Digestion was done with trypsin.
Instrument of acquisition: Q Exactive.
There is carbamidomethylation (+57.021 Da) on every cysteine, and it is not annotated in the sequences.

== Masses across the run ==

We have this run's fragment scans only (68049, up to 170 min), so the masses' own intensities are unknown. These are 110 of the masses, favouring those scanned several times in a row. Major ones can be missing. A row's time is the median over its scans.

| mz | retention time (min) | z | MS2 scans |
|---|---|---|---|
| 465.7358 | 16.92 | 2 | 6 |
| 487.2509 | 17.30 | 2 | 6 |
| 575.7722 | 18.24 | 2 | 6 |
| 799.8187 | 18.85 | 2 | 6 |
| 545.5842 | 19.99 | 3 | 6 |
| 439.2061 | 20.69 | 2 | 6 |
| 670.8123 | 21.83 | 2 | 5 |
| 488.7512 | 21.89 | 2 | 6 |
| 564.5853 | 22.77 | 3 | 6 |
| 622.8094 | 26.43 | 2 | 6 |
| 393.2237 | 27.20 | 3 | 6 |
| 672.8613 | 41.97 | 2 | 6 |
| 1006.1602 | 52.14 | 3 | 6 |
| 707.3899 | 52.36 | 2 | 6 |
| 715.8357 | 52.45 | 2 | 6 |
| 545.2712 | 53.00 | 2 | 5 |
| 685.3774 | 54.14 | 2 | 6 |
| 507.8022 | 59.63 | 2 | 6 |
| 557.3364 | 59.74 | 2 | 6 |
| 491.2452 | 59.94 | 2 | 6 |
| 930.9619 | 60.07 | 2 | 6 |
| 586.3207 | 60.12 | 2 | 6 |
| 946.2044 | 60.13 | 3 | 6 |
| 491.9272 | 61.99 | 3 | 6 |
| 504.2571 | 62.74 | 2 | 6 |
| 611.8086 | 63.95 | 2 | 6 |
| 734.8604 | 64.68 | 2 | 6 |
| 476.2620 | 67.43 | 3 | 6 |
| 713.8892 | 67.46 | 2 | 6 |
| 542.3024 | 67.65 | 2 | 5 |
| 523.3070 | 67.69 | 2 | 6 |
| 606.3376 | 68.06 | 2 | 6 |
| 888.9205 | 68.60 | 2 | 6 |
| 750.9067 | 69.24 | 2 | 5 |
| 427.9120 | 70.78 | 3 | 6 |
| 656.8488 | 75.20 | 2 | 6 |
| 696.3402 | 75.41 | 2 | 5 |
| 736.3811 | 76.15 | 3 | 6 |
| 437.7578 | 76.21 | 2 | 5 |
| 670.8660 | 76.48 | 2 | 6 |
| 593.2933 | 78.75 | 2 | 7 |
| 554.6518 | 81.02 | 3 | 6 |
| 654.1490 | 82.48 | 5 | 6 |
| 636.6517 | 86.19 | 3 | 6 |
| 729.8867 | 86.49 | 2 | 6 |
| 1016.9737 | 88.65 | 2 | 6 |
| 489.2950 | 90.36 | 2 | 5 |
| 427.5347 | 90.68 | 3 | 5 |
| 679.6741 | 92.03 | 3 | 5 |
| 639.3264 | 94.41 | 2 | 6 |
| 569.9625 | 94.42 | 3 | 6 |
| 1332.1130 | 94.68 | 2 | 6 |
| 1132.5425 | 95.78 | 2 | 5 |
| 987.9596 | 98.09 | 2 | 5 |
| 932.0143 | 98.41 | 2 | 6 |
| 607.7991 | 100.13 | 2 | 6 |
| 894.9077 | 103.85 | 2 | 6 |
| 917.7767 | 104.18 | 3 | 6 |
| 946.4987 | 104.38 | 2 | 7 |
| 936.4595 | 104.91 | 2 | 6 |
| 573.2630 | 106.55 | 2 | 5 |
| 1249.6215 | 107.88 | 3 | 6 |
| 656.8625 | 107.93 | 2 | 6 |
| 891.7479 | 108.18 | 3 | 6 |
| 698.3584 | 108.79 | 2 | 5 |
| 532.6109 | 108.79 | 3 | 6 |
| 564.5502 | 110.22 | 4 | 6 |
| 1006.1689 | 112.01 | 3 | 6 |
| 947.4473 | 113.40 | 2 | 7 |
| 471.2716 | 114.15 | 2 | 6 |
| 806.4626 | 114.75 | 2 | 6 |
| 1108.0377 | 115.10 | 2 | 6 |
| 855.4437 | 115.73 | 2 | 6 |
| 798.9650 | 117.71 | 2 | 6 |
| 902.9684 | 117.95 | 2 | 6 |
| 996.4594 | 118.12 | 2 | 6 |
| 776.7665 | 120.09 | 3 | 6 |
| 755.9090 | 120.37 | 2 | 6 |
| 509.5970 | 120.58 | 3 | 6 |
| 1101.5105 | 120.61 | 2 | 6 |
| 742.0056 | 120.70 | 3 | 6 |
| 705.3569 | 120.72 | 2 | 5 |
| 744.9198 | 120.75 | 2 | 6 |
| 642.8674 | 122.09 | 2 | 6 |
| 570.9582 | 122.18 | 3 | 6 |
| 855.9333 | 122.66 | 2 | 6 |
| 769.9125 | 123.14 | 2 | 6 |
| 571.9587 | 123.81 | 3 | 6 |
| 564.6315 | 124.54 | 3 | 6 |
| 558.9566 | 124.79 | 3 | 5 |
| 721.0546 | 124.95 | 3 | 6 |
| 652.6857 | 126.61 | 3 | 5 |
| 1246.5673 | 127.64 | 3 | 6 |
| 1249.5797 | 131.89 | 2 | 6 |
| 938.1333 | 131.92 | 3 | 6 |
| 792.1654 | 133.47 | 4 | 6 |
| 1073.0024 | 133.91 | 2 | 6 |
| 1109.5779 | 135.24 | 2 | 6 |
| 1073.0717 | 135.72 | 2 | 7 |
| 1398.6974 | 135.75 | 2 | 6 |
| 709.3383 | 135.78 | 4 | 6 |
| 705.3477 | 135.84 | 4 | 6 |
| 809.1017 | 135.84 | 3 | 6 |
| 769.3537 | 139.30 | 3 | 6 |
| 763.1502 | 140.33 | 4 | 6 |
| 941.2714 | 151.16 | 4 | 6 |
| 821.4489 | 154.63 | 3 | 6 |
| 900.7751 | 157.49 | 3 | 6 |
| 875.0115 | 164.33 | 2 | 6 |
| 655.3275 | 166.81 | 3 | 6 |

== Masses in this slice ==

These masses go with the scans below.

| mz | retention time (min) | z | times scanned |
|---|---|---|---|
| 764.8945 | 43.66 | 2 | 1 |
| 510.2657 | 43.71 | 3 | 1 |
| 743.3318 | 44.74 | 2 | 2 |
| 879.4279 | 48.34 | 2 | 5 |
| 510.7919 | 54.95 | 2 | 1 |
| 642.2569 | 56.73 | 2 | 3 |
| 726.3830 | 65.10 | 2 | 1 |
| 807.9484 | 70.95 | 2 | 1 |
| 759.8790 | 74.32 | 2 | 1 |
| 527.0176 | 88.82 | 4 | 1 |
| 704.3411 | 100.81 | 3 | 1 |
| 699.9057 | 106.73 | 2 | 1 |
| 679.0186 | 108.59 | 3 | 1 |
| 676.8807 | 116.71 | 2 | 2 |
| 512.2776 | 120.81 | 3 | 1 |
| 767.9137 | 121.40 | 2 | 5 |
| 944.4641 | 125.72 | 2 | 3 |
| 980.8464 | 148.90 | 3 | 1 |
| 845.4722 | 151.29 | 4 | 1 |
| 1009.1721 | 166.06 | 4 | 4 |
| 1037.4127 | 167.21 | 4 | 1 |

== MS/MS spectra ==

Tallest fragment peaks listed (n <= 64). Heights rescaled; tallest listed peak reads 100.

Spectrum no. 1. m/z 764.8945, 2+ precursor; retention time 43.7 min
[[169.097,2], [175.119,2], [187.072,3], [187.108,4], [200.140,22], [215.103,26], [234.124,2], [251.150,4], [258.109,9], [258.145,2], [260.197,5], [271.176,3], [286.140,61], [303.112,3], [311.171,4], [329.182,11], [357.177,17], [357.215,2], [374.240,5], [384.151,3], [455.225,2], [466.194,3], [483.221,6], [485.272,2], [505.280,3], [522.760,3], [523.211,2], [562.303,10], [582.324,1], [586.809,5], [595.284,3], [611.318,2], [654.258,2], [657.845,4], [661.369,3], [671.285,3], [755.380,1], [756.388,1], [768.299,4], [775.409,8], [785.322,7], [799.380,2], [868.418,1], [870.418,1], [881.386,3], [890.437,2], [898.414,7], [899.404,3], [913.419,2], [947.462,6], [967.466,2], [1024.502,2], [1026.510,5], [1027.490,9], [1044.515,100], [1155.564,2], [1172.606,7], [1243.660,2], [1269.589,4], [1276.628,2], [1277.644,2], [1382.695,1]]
Sequence: VDAAKPGDNVGMNIK (secure)
Peak annotations: 260.197 [y2], 374.240 [y3], 505.280 [y4], 562.303 [y5], 661.369 [y6], 775.409 [y7], 890.437 [y8], 947.462 [y9], 1044.515 [y10], 522.760 [y10 2+], 1172.606 [y11], 586.809 [y11 2+], 657.845 [y13 2+], 215.103 [b2], 286.140 [b3], 357.177 [b4], 485.272 [b5], 582.324 [b6], 868.418 [b9], 1024.502 [b11], 1269.589 [b13], 357.215 [y3-NH3], 1026.510 [y10-H2O], 1027.490 [y10-NH3], 311.171 [b7-H2O 2+], 187.108 [a2], 258.145 [a3], 329.182 [a4], 187.072 [internal DA], 200.140 [internal AK], 258.109 [internal DAA], 271.176 [internal AAK], 303.112 [internal GMN], 384.151 [internal PGDN], 483.221 [internal PGDNV]

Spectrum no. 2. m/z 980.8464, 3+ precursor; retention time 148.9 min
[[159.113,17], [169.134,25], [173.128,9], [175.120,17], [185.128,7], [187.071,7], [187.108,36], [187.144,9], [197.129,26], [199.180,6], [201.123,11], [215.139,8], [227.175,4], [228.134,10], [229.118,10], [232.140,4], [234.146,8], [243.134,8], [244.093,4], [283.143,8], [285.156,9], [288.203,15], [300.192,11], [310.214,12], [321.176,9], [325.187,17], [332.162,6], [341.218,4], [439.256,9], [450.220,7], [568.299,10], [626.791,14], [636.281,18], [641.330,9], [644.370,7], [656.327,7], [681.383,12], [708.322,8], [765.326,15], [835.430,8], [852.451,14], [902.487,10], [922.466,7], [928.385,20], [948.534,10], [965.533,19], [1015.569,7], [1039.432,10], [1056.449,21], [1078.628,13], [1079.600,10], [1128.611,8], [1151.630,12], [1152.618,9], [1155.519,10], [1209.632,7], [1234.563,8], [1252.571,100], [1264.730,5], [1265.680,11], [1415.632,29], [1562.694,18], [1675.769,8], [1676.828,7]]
Sequence: SVLPVIEELNGLLFYPVQYEGEESSK as its M+1 isotope (probable); or SVLPVIEELN[Deamidated]GLLFYPVQYEGEESSK (outside chance)
Peak annotations (first sequence): 234.146 [y2], 321.176 [y3], 450.220 [y4], 636.281 [y6], 765.326 [y7], 928.385 [y8], 1056.449 [y9], 1155.519 [y10], 1252.571 [y11], 626.791 [y11 2+], 1415.632 [y12], 708.322 [y12 2+], 1562.694 [y13], 1675.769 [y14], 187.108 [b2], 300.192 [b3], 1151.630 [b11], 1264.730 [b12], 1039.432 [y9-NH3], 1234.563 [y11-H2O], 159.113 [a2], 169.134 [internal PV-CO], 187.071 [internal EG], 197.129 [internal PV], 199.180 [internal LL-CO], 215.139 [internal IE-CO], 227.175 [internal LL], 228.134 [internal LN], 243.134 [internal IE], 285.156 [internal LNG], 310.214 [internal VLP], 325.187 [internal PVQ], 439.256 [internal PVIE], 568.299 [internal PVIEE], 681.383 [internal PVIEEL]

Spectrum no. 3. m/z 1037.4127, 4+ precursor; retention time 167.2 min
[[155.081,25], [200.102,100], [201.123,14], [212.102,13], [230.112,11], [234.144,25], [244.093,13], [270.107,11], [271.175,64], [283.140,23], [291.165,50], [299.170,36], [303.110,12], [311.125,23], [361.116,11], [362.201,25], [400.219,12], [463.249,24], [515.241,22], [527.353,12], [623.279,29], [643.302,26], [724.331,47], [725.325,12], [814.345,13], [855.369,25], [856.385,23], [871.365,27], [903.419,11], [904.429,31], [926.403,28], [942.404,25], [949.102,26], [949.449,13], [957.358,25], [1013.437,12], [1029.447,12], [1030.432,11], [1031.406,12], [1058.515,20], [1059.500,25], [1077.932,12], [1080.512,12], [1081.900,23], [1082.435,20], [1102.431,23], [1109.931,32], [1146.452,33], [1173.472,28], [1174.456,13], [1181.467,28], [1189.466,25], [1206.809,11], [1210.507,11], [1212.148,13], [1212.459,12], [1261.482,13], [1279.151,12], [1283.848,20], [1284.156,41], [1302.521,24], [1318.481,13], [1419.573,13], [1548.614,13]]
Sequence: unknown

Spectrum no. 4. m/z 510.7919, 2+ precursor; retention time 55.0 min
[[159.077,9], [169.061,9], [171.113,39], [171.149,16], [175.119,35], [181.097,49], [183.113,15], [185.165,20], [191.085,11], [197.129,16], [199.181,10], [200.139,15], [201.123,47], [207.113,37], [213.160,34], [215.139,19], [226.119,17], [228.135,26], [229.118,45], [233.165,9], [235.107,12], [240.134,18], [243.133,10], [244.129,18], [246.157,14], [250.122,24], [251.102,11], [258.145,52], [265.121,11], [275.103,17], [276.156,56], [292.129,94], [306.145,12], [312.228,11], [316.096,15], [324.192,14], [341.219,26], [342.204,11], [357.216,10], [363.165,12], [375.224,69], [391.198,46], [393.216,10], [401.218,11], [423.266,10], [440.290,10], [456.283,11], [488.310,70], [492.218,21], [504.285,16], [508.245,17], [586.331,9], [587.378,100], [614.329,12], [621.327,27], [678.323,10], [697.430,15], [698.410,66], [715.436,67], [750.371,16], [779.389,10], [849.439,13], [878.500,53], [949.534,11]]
Sequence: AAYQVLVEK (secure)
Peak annotations: 276.156 [y2], 375.224 [y3], 488.310 [y4], 587.378 [y5], 715.436 [y6], 878.500 [y7], 949.534 [y8], 306.145 [b3], 258.145 [y2-H2O], 357.216 [y3-H2O], 697.430 [y6-H2O], 698.410 [y6-NH3], 312.228 [internal VLV], 324.192 [internal LVE-H2O], 341.219 [internal QVL], 342.204 [internal LVE], 363.165 [internal AYQ], 391.198 [internal YQV], 440.290 [internal QVLV], 504.285 [internal YQVL]

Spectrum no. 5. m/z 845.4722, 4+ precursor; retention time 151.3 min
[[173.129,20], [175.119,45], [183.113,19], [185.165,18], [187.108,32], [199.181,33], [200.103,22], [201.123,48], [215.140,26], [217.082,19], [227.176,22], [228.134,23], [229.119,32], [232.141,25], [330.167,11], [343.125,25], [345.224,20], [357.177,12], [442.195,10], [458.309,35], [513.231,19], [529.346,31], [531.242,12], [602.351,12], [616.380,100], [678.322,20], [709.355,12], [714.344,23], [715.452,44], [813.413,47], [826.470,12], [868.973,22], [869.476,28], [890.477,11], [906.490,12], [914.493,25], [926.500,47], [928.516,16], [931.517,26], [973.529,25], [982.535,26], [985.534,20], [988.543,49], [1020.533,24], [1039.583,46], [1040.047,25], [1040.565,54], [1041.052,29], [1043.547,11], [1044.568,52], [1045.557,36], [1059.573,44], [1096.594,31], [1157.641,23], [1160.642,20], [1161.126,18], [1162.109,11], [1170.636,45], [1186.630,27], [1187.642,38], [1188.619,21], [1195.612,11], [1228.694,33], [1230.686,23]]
Sequence: DINKQDVLLFIDNIFRFVQAGSEVSALLGR as its M+1 isotope (favoured); or DVNKQEVLLFIDNIFRFVQAGSEVSALLGR as its M+1 isotope (outside chance)
Peak annotations (first sequence): 175.119 [y1], 232.141 [y2], 345.224 [y3], 458.309 [y4], 529.346 [y5], 616.380 [y6], 715.452 [y7], 931.517 [y9], 988.543 [y10], 1059.573 [y11], 1187.642 [y12], 868.973 [y16 2+], 982.535 [y18 2+], 1040.047 [y19 2+], 1096.594 [y20 2+], 229.119 [b2], 714.344 [b6], 813.413 [b7], 926.500 [b8], 1039.583 [b9], 1186.630 [b10], 826.470 [y8-H2O], 914.493 [y9-NH3], 973.529 [y18-H2O 2+], 1161.126 [y21-H2O 2+], 201.123 [a2], 187.108 [internal VS], 199.181 [internal LL-CO], 200.103 [internal QA], 217.082 [internal SE], 227.176 [internal LL], 228.134 [internal IN], 869.476 [y16 2+ isotope]

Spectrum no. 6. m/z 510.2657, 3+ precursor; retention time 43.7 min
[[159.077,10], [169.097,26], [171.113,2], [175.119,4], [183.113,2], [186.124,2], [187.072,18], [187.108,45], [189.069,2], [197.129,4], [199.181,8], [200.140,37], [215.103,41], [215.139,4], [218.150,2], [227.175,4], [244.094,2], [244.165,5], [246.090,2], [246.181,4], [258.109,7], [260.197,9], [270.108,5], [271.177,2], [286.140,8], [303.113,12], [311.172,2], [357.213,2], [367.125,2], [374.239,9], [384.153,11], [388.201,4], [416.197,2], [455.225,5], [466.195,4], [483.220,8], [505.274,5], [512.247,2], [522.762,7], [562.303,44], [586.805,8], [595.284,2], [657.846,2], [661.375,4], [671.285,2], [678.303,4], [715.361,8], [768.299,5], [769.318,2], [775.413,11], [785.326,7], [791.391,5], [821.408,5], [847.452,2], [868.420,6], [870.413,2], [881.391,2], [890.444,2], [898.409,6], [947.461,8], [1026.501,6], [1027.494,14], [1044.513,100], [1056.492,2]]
The same neutral mass as scan 1, at another charge and at about the same time. Shared peaks include that scan's y6, y7, y8, y9, y10, y10 2+, y11 2+ and y13 2+.
Sequence: VDAAKPGDNVGMNIK (secure)
Peak annotations: 260.197 [y2], 374.239 [y3], 505.274 [y4], 562.303 [y5], 661.375 [y6], 775.413 [y7], 890.444 [y8], 947.461 [y9], 1044.513 [y10], 522.762 [y10 2+], 586.805 [y11 2+], 657.846 [y13 2+], 715.361 [y14 2+], 215.103 [b2], 286.140 [b3], 868.420 [b9], 357.213 [y3-NH3], 1026.501 [y10-H2O], 1027.494 [y10-NH3], 311.172 [b7-H2O 2+], 187.108 [a2], 159.077 [internal DA-CO], 187.072 [internal DA], 189.069 [internal GM], 200.140 [internal AK], 246.090 [internal MN], 258.109 [internal DAA], 270.108 [internal PGD], 271.177 [internal AAK], 303.113 [internal GMN], 384.153 [internal PGDN], 416.197 [internal GMNI], 483.220 [internal PGDNV]

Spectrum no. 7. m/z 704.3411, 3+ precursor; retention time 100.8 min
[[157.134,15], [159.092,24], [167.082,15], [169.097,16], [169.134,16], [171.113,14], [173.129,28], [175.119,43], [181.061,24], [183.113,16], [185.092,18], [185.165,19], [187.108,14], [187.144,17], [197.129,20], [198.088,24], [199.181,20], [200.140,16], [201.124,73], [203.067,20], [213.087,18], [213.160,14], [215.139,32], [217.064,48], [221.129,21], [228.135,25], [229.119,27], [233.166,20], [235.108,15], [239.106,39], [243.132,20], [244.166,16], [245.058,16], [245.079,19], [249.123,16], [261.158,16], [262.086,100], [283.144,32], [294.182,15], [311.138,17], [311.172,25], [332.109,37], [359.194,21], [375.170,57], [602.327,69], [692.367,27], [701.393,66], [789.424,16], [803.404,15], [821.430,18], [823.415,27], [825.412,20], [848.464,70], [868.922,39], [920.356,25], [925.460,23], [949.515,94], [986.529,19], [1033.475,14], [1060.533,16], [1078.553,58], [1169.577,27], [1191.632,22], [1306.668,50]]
Sequence: M[Oxidation]NLSDEVDLETFVSRPDK (secure)
Peak annotations: 359.194 [y3], 602.327 [y5], 701.393 [y6], 848.464 [y7], 949.515 [y8], 1078.553 [y9], 1191.632 [y10], 1306.668 [y11], 825.412 [y14 2+], 868.922 [y15 2+], 925.460 [y16 2+], 262.086 [b2], 375.170 [b3], 1060.533 [y9-H2O], 198.088 [b2-CH4SO], 245.058 [b2-NH3], 311.172 [b3-CH4SO], 169.097 [internal VS-H2O], 173.129 [internal LS-CO], 183.113 [internal LS-H2O], 185.092 [internal PD-CO], 187.108 [internal VS], 200.140 [internal NL-CO], 201.124 [internal LS], 203.067 [internal SD], 213.087 [internal PD], 215.139 [internal LE-CO], 221.129 [internal TF-CO], 228.135 [internal NL], 229.119 [internal EV], 243.132 [internal LE], 245.079 [internal DE], 249.123 [internal TF], 332.109 [internal SDE]

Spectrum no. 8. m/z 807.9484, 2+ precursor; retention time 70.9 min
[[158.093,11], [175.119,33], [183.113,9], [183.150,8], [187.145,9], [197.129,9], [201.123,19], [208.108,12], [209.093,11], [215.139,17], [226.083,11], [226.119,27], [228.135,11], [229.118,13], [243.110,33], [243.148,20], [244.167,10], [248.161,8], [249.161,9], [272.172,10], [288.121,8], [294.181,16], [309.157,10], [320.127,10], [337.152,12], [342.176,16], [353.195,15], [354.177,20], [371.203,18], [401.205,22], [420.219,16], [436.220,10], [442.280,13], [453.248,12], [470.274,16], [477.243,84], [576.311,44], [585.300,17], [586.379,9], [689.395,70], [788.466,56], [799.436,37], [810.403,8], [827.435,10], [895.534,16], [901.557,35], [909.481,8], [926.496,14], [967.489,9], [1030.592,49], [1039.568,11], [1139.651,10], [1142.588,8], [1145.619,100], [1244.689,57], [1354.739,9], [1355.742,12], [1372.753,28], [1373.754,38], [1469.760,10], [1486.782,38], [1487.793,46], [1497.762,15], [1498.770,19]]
Sequence: KNQVDELVLVGGSTR (secure)
Peak annotations: 175.119 [y1], 420.219 [y4], 477.243 [y5], 576.311 [y6], 689.395 [y7], 788.466 [y8], 901.557 [y9], 1030.592 [y10], 1145.619 [y11], 1244.689 [y12], 1372.753 [y13], 1486.782 [y14], 243.148 [b2], 371.203 [b3], 470.274 [b4], 585.300 [b5], 827.435 [b7], 926.496 [b8], 158.093 [y1-NH3], 1354.739 [y13-H2O], 1469.760 [y14-NH3], 226.119 [b2-NH3], 353.195 [b3-H2O], 354.177 [b3-NH3], 453.248 [b4-NH3], 810.403 [b7-NH3], 442.280 [a4], 799.436 [precursor-NH3 2+], 228.135 [internal QV], 243.110 [internal NQ], 342.176 [internal NQV], 1355.742 [y13-H2O isotope], 1373.754 [y13 isotope], 1487.793 [y14 isotope]

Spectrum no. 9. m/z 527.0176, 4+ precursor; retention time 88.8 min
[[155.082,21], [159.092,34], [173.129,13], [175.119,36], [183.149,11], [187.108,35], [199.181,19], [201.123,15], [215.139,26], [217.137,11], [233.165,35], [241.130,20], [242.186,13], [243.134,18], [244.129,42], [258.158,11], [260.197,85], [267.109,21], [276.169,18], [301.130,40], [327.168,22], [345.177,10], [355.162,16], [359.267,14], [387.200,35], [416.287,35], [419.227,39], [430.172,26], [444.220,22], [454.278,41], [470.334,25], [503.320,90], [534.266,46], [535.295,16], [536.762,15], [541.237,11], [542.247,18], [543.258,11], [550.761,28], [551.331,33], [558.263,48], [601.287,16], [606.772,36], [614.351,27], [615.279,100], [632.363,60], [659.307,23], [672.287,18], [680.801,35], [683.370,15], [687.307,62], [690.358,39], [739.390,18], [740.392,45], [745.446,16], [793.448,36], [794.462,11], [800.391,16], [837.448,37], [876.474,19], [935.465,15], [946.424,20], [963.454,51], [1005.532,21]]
Sequence: none found

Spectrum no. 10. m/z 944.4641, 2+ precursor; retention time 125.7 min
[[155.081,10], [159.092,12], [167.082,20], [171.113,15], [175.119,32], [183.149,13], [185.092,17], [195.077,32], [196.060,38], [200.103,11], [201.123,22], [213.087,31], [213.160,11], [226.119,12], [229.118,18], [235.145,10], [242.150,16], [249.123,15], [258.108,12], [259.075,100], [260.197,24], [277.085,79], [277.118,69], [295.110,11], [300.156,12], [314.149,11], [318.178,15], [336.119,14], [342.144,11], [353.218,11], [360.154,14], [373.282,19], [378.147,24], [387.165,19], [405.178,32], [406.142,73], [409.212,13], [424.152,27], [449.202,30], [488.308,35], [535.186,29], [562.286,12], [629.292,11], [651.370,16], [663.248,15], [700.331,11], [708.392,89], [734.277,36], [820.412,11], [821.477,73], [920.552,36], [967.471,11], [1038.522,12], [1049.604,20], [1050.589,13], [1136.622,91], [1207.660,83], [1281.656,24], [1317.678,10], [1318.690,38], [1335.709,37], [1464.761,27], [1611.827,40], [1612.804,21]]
Sequence: not identified

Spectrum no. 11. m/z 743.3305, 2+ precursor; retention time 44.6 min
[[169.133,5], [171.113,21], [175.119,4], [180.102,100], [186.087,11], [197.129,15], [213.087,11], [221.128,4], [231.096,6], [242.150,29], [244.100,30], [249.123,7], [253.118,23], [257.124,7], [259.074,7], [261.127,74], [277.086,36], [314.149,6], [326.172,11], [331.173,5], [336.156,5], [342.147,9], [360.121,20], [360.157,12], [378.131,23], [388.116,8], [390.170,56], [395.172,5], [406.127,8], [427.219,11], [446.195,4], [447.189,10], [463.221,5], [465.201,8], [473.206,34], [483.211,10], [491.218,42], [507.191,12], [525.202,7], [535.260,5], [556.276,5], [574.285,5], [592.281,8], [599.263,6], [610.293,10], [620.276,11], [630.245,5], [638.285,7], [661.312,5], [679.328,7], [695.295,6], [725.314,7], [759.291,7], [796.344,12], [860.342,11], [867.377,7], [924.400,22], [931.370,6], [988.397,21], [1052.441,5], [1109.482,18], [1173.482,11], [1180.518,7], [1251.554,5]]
Sequence: GIAAGQGATCGFGM[Dioxidation]R (uncertain)
Peak annotations: 175.119 [y1], 395.172 [y3], 599.263 [y5], 759.291 [y6], 860.342 [y7], 931.370 [y8], 988.397 [y9], 1173.482 [y11], 171.113 [b2], 242.150 [b3]

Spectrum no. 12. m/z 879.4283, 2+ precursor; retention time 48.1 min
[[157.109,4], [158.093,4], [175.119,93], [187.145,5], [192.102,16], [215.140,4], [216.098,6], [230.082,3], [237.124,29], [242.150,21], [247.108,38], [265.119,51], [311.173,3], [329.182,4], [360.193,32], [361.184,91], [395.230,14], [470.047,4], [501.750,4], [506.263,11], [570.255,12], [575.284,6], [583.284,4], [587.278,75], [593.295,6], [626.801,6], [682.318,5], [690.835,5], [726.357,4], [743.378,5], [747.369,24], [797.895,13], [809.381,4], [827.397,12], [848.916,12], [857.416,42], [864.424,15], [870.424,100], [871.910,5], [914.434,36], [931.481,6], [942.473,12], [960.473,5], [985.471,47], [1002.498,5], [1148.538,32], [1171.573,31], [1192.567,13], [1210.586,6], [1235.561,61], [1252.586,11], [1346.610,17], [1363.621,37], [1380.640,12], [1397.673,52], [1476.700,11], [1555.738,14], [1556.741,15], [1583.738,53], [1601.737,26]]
Sequence: YTIQSYASTRPEGER (secure)
Peak annotations: 175.119 [y1], 361.184 [y3], 587.278 [y5], 743.378 [y6], 1002.498 [y9], 501.750 [y9 2+], 583.284 [y10 2+], 1252.586 [y11], 626.801 [y11 2+], 1380.640 [y12], 690.835 [y12 2+], 747.369 [y13 2+], 797.895 [y14 2+], 265.119 [b2], 506.263 [b4], 593.295 [b5], 827.397 [b7], 914.434 [b8], 1171.573 [b10], 1397.673 [b12], 1583.738 [b14], 157.109 [y1-H2O], 158.093 [y1-NH3], 570.255 [y5-NH3], 726.357 [y6-NH3], 985.471 [y9-NH3], 1148.538 [y10-NH3], 1235.561 [y11-NH3], 1363.621 [y12-NH3], 682.318 [y12-NH3 2+], 1476.700 [y13-NH3], 247.108 [b2-H2O], 360.193 [b3-H2O], 575.284 [b5-H2O], 809.381 [b7-H2O], 237.124 [a2], 1555.738 [a14], 870.424 [precursor-H2O 2+], 187.145 [internal TI-CO], 215.140 [internal TI], 216.098 [internal QS], 242.150 [internal IQ], 311.173 [internal IQS-H2O], 329.182 [internal IQS], 1556.741 [a14 isotope]

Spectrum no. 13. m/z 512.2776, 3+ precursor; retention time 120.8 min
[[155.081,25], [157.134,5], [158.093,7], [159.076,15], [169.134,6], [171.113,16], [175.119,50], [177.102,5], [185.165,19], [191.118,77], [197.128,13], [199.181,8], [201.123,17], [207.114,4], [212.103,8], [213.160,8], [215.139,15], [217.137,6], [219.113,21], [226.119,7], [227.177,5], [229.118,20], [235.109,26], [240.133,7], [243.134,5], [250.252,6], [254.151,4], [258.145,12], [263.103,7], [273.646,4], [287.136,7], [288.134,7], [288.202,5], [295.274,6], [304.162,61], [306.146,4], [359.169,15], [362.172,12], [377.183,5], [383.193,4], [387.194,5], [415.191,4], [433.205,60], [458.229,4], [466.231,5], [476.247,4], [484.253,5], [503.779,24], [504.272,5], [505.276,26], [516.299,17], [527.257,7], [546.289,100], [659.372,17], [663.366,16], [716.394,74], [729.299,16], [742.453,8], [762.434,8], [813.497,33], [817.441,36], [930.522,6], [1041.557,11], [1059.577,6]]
Sequence: AFSAVELTGIIEER (secure)
Peak annotations: 175.119 [y1], 304.162 [y2], 433.205 [y3], 546.289 [y4], 273.646 [y4 2+], 659.372 [y5], 716.394 [y6], 817.441 [y7], 930.522 [y8], 1059.577 [y9], 219.113 [b2], 306.146 [b3], 377.183 [b4], 476.247 [b5], 158.093 [y1-NH3], 287.136 [y2-NH3], 415.191 [y3-H2O], 1041.557 [y9-H2O], 288.134 [b3-H2O], 359.169 [b4-H2O], 191.118 [a2], 159.076 [internal SA], 171.113 [internal AV], 197.128 [internal LT-H2O], 199.181 [internal II-CO], 201.123 [internal VE-CO], 207.114 [internal FS-CO], 215.139 [internal LT], 227.177 [internal II], 229.118 [internal VE], 235.109 [internal FS], 240.133 [internal SAV-H2O], 243.134 [internal EL], 258.145 [internal SAV]

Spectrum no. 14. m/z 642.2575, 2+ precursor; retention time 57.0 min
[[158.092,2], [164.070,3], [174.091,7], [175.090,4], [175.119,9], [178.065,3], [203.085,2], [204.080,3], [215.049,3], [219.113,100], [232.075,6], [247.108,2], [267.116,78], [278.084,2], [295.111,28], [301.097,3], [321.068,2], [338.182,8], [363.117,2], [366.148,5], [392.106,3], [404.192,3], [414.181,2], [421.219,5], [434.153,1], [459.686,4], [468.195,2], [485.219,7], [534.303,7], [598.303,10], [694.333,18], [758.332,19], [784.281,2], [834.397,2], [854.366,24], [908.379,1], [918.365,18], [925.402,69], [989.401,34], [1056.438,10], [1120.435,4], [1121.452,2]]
Sequence: YMACCLM[Oxidation]YR (probable)
Peak annotations: 175.119 [y1], 338.182 [y2], 485.219 [y3], 598.303 [y4], 758.332 [y5], 918.365 [y6], 459.686 [y6 2+], 989.401 [y7], 1120.435 [y8], 295.111 [b2], 366.148 [b3], 158.092 [y1-NH3], 421.219 [y3-CH4SO], 468.195 [y3-NH3], 534.303 [y4-CH4SO], 694.333 [y5-CH4SO], 854.366 [y6-CH4SO], 925.402 [y7-CH4SO], 1056.438 [y8-CH4SO], 267.116 [a2], 175.090 [internal MA-CO], 203.085 [internal MA], 204.080 [internal AC-CO], 232.075 [internal AC], 321.068 [internal CC], 363.117 [internal MAC], 392.106 [internal ACC], 434.153 [internal CCL]

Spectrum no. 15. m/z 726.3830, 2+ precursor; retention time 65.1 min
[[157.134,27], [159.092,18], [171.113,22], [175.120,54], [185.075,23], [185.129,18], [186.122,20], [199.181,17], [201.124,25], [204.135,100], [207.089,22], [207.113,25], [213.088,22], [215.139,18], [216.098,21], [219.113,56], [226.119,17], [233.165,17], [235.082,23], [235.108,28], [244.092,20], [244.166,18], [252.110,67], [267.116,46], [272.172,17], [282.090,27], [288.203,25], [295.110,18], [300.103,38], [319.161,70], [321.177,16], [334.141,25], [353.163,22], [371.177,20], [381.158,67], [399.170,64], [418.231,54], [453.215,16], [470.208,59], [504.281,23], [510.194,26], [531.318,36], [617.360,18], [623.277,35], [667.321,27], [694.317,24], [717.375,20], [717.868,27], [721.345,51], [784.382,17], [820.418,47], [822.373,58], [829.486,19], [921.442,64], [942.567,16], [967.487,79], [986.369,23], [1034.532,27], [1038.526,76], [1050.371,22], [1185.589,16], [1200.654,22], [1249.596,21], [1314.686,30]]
Sequence: unassigned

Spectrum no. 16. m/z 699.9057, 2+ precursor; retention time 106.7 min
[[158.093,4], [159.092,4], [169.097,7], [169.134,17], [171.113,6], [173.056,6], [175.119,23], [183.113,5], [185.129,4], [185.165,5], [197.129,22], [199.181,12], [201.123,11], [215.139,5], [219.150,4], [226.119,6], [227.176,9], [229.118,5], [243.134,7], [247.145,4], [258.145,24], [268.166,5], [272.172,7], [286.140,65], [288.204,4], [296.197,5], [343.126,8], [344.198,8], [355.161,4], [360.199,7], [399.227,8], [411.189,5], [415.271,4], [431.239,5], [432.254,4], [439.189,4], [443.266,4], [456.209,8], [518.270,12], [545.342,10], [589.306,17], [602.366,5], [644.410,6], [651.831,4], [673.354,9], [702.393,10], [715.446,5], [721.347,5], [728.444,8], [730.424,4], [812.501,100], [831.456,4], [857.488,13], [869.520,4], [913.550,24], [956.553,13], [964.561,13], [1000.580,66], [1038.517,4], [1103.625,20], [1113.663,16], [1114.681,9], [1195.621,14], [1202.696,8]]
Sequence: DGLLSTPAVSAVIR (secure)
Peak annotations: 175.119 [y1], 288.204 [y2], 545.342 [y5], 644.410 [y6], 715.446 [y7], 812.501 [y8], 913.550 [y9], 1000.580 [y10], 1113.663 [y11], 173.056 [b2], 286.140 [b3], 399.227 [b4], 158.093 [y1-NH3], 258.145 [a3], 169.097 [internal PA], 171.113 [internal GL], 183.113 [internal LS-H2O], 199.181 [internal LL-CO], 201.123 [internal LS], 227.176 [internal LL], 268.166 [internal PAV]

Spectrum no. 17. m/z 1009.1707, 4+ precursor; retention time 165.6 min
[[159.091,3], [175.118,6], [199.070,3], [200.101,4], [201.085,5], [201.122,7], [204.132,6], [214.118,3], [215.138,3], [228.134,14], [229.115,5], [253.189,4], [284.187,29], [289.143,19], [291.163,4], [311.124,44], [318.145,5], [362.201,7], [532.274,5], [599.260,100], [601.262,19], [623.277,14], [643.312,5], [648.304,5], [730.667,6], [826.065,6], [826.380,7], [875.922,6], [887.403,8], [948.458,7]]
Sequence: not identified

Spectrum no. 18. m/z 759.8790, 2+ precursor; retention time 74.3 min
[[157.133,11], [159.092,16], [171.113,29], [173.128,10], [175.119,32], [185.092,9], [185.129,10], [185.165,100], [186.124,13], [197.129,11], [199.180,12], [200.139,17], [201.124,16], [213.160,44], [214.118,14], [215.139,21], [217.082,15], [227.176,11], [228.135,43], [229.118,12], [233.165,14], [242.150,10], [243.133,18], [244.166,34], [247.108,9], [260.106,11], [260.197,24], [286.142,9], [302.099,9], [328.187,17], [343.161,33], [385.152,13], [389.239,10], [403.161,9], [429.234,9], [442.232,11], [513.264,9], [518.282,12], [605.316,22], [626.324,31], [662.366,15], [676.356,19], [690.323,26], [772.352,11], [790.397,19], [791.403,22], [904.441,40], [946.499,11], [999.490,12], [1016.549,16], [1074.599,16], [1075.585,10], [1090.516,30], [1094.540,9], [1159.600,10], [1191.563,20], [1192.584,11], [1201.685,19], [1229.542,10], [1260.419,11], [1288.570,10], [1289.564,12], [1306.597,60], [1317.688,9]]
Sequence: VIDTWNNASEELK (secure)
Peak annotations: 260.197 [y2], 389.239 [y3], 518.282 [y4], 605.316 [y5], 676.356 [y6], 790.397 [y7], 904.441 [y8], 1090.516 [y9], 1191.563 [y10], 1306.597 [y11], 213.160 [b2], 328.187 [b3], 429.234 [b4], 1288.570 [y11-H2O], 1289.564 [y11-NH3], 185.165 [a2], 385.152 [internal DTW-H2O], 403.161 [internal DTW], 159.092 [W immonium]

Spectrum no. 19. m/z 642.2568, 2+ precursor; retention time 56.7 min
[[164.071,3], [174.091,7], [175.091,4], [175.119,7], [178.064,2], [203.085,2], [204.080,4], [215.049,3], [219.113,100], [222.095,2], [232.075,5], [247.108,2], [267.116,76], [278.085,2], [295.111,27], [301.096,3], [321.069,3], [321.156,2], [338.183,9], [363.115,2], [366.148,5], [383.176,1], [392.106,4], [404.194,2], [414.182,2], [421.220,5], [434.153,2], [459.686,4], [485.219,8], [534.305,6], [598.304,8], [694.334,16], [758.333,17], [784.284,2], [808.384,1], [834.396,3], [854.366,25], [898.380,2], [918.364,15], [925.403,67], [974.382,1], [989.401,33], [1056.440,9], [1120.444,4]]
The same precursor as scan 14 and at about the same time. Shared peaks include scan 14's y2, y3, y4, y5, y6, y6 2+, y7 and y8.
Sequence: YMACCLM[Oxidation]YR (probable)
Peak annotations: 175.119 [y1], 338.183 [y2], 485.219 [y3], 598.304 [y4], 758.333 [y5], 918.364 [y6], 459.686 [y6 2+], 989.401 [y7], 1120.444 [y8], 295.111 [b2], 366.148 [b3], 321.156 [y2-NH3], 421.220 [y3-CH4SO], 534.305 [y4-CH4SO], 694.334 [y5-CH4SO], 854.366 [y6-CH4SO], 925.403 [y7-CH4SO], 1056.440 [y8-CH4SO], 267.116 [a2], 175.091 [internal MA-CO], 203.085 [internal MA], 204.080 [internal AC-CO], 232.075 [internal AC], 321.069 [internal CC], 363.115 [internal MAC], 392.106 [internal ACC], 434.153 [internal CCL]

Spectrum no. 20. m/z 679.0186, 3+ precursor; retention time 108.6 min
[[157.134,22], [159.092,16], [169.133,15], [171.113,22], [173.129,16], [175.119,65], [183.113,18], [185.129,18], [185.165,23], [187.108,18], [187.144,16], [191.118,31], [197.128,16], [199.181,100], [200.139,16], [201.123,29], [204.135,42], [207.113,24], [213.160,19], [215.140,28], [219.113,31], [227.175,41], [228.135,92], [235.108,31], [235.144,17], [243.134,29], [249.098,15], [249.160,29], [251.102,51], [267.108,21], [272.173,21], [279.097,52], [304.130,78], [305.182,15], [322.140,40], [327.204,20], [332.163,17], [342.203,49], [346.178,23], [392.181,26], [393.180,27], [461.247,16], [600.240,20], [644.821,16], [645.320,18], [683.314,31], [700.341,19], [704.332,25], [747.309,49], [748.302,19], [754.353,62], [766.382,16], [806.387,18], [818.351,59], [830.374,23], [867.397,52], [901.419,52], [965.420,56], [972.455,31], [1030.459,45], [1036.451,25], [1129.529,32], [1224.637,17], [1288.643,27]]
Sequence: LLDYIEPTFIHVM[Oxidation]QDGK (uncertain)
Peak annotations: 204.135 [y2], 1288.643 [y11], 644.821 [y11 2+], 227.175 [b2], 342.203 [b3], 187.108 [y2-NH3], 766.382 [y7-CH4SO], 1224.637 [y11-CH4SO], 700.341 [y12-H2O 2+], 199.181 [a2], 645.320 [y11 2+ isotope]

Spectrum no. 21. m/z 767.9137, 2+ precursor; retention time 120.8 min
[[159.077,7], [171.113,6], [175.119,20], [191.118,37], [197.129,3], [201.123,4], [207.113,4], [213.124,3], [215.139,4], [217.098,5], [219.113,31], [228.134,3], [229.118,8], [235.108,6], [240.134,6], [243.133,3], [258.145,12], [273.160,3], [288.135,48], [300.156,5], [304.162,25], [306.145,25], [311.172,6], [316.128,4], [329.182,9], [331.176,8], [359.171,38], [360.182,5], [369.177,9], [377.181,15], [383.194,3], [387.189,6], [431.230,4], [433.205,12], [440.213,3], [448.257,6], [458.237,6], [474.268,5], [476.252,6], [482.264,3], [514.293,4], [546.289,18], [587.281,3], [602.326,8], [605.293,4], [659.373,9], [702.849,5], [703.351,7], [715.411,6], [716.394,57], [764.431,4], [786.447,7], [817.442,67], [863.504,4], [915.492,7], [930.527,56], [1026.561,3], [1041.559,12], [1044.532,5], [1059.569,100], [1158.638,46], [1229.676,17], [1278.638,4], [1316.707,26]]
Same neutral mass as scan 13, in a different charge state and at about the same time. The peaks in common include that scan's y2, y3, y4, y5, y6, y7, y8 and y9.
Sequence: AFSAVELTGIIEER (secure)
Peak annotations: 175.119 [y1], 304.162 [y2], 433.205 [y3], 546.289 [y4], 659.373 [y5], 716.394 [y6], 817.442 [y7], 930.527 [y8], 1059.569 [y9], 1158.638 [y10], 1229.676 [y11], 1316.707 [y12], 219.113 [b2], 306.145 [b3], 377.181 [b4], 476.252 [b5], 605.293 [b6], 1041.559 [y9-H2O], 288.135 [b3-H2O], 359.171 [b4-H2O], 458.237 [b5-H2O], 587.281 [b6-H2O], 191.118 [a2], 448.257 [a5], 159.077 [internal SA], 171.113 [internal AV], 197.129 [internal LT-H2O], 201.123 [internal VE-CO], 207.113 [internal FS-CO], 215.139 [internal LT], 217.098 [internal FS-H2O], 229.118 [internal VE], 235.108 [internal FS], 240.134 [internal SAV-H2O], 243.133 [internal EL], 258.145 [internal SAV], 300.156 [internal AVE], 387.189 [internal SAVE]

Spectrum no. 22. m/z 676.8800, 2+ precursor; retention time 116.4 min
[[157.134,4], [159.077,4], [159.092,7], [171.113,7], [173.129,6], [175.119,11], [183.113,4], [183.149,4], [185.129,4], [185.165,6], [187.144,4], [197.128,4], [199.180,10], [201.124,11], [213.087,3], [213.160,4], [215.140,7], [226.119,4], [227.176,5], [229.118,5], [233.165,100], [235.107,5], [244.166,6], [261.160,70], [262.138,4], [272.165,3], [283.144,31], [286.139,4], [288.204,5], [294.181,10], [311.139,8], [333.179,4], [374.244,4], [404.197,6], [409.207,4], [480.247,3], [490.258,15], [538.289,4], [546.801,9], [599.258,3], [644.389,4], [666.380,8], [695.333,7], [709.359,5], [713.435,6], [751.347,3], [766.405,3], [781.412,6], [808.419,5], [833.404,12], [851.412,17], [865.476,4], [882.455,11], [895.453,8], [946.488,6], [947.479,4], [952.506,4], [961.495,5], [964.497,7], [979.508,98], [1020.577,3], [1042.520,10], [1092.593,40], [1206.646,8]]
Sequence: FILPTDVVLADK with a sodium ion in place of a proton (+21.982 Da); the site is not settled (probable)
Peak annotations: 262.138 [y2], 333.179 [y3], 781.412 [y7], 882.455 [y8], 979.508 [y9], 490.258 [y9 2+], 1092.593 [y10], 546.801 [y10 2+], 261.160 [b2], 374.244 [b3], 709.359 [b6], 808.419 [b7], 1020.577 [b9], 1206.646 [b11], 961.495 [y9-H2O], 538.289 [y10-NH3 2+], 233.165 [a2], 157.134 [internal LA-CO], 185.129 [internal LA], 185.165 [internal VL-CO], 199.180 [internal IL-CO], 213.160 [internal VL], 227.176 [internal IL]

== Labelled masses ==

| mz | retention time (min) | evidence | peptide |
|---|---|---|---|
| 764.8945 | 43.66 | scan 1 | VDAAKPGDNVGMNIK |
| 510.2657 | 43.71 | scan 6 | VDAAKPGDNVGMNIK |
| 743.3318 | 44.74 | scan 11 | GIAAGQGATCGFGM[Dioxidation]R (only a guess) |
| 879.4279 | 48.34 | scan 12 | YTIQSYASTRPEGER |
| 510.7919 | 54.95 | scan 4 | AAYQVLVEK |
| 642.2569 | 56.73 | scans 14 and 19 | YMACCLM[Oxidation]YR |
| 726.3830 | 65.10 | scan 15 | no label |
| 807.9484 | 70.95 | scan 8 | KNQVDELVLVGGSTR |
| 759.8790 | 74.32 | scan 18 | VIDTWNNASEELK |
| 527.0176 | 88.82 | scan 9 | no label |
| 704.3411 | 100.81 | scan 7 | M[Oxidation]NLSDEVDLETFVSRPDK |
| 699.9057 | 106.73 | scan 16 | DGLLSTPAVSAVIR |
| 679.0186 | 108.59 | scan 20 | LLDYIEPTFIHVM[Oxidation]QDGK (uncertain) |
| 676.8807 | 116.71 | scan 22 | FILPTDVVLADK, carrying a sodium ion in place of a proton (+21.982 Da) at an undetermined site |
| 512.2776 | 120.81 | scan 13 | AFSAVELTGIIEER |
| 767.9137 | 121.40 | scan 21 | AFSAVELTGIIEER |
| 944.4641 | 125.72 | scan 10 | no label |
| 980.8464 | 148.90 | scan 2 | SVLPVIEELNGLLFYPVQYEGEESSK as its M+1 isotope |
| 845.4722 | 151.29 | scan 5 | DINKQDVLLFIDNIFRFVQAGSEVSALLGR as its M+1 isotope (uncertain) |
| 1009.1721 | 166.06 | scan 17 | no label |
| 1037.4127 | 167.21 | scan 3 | no label |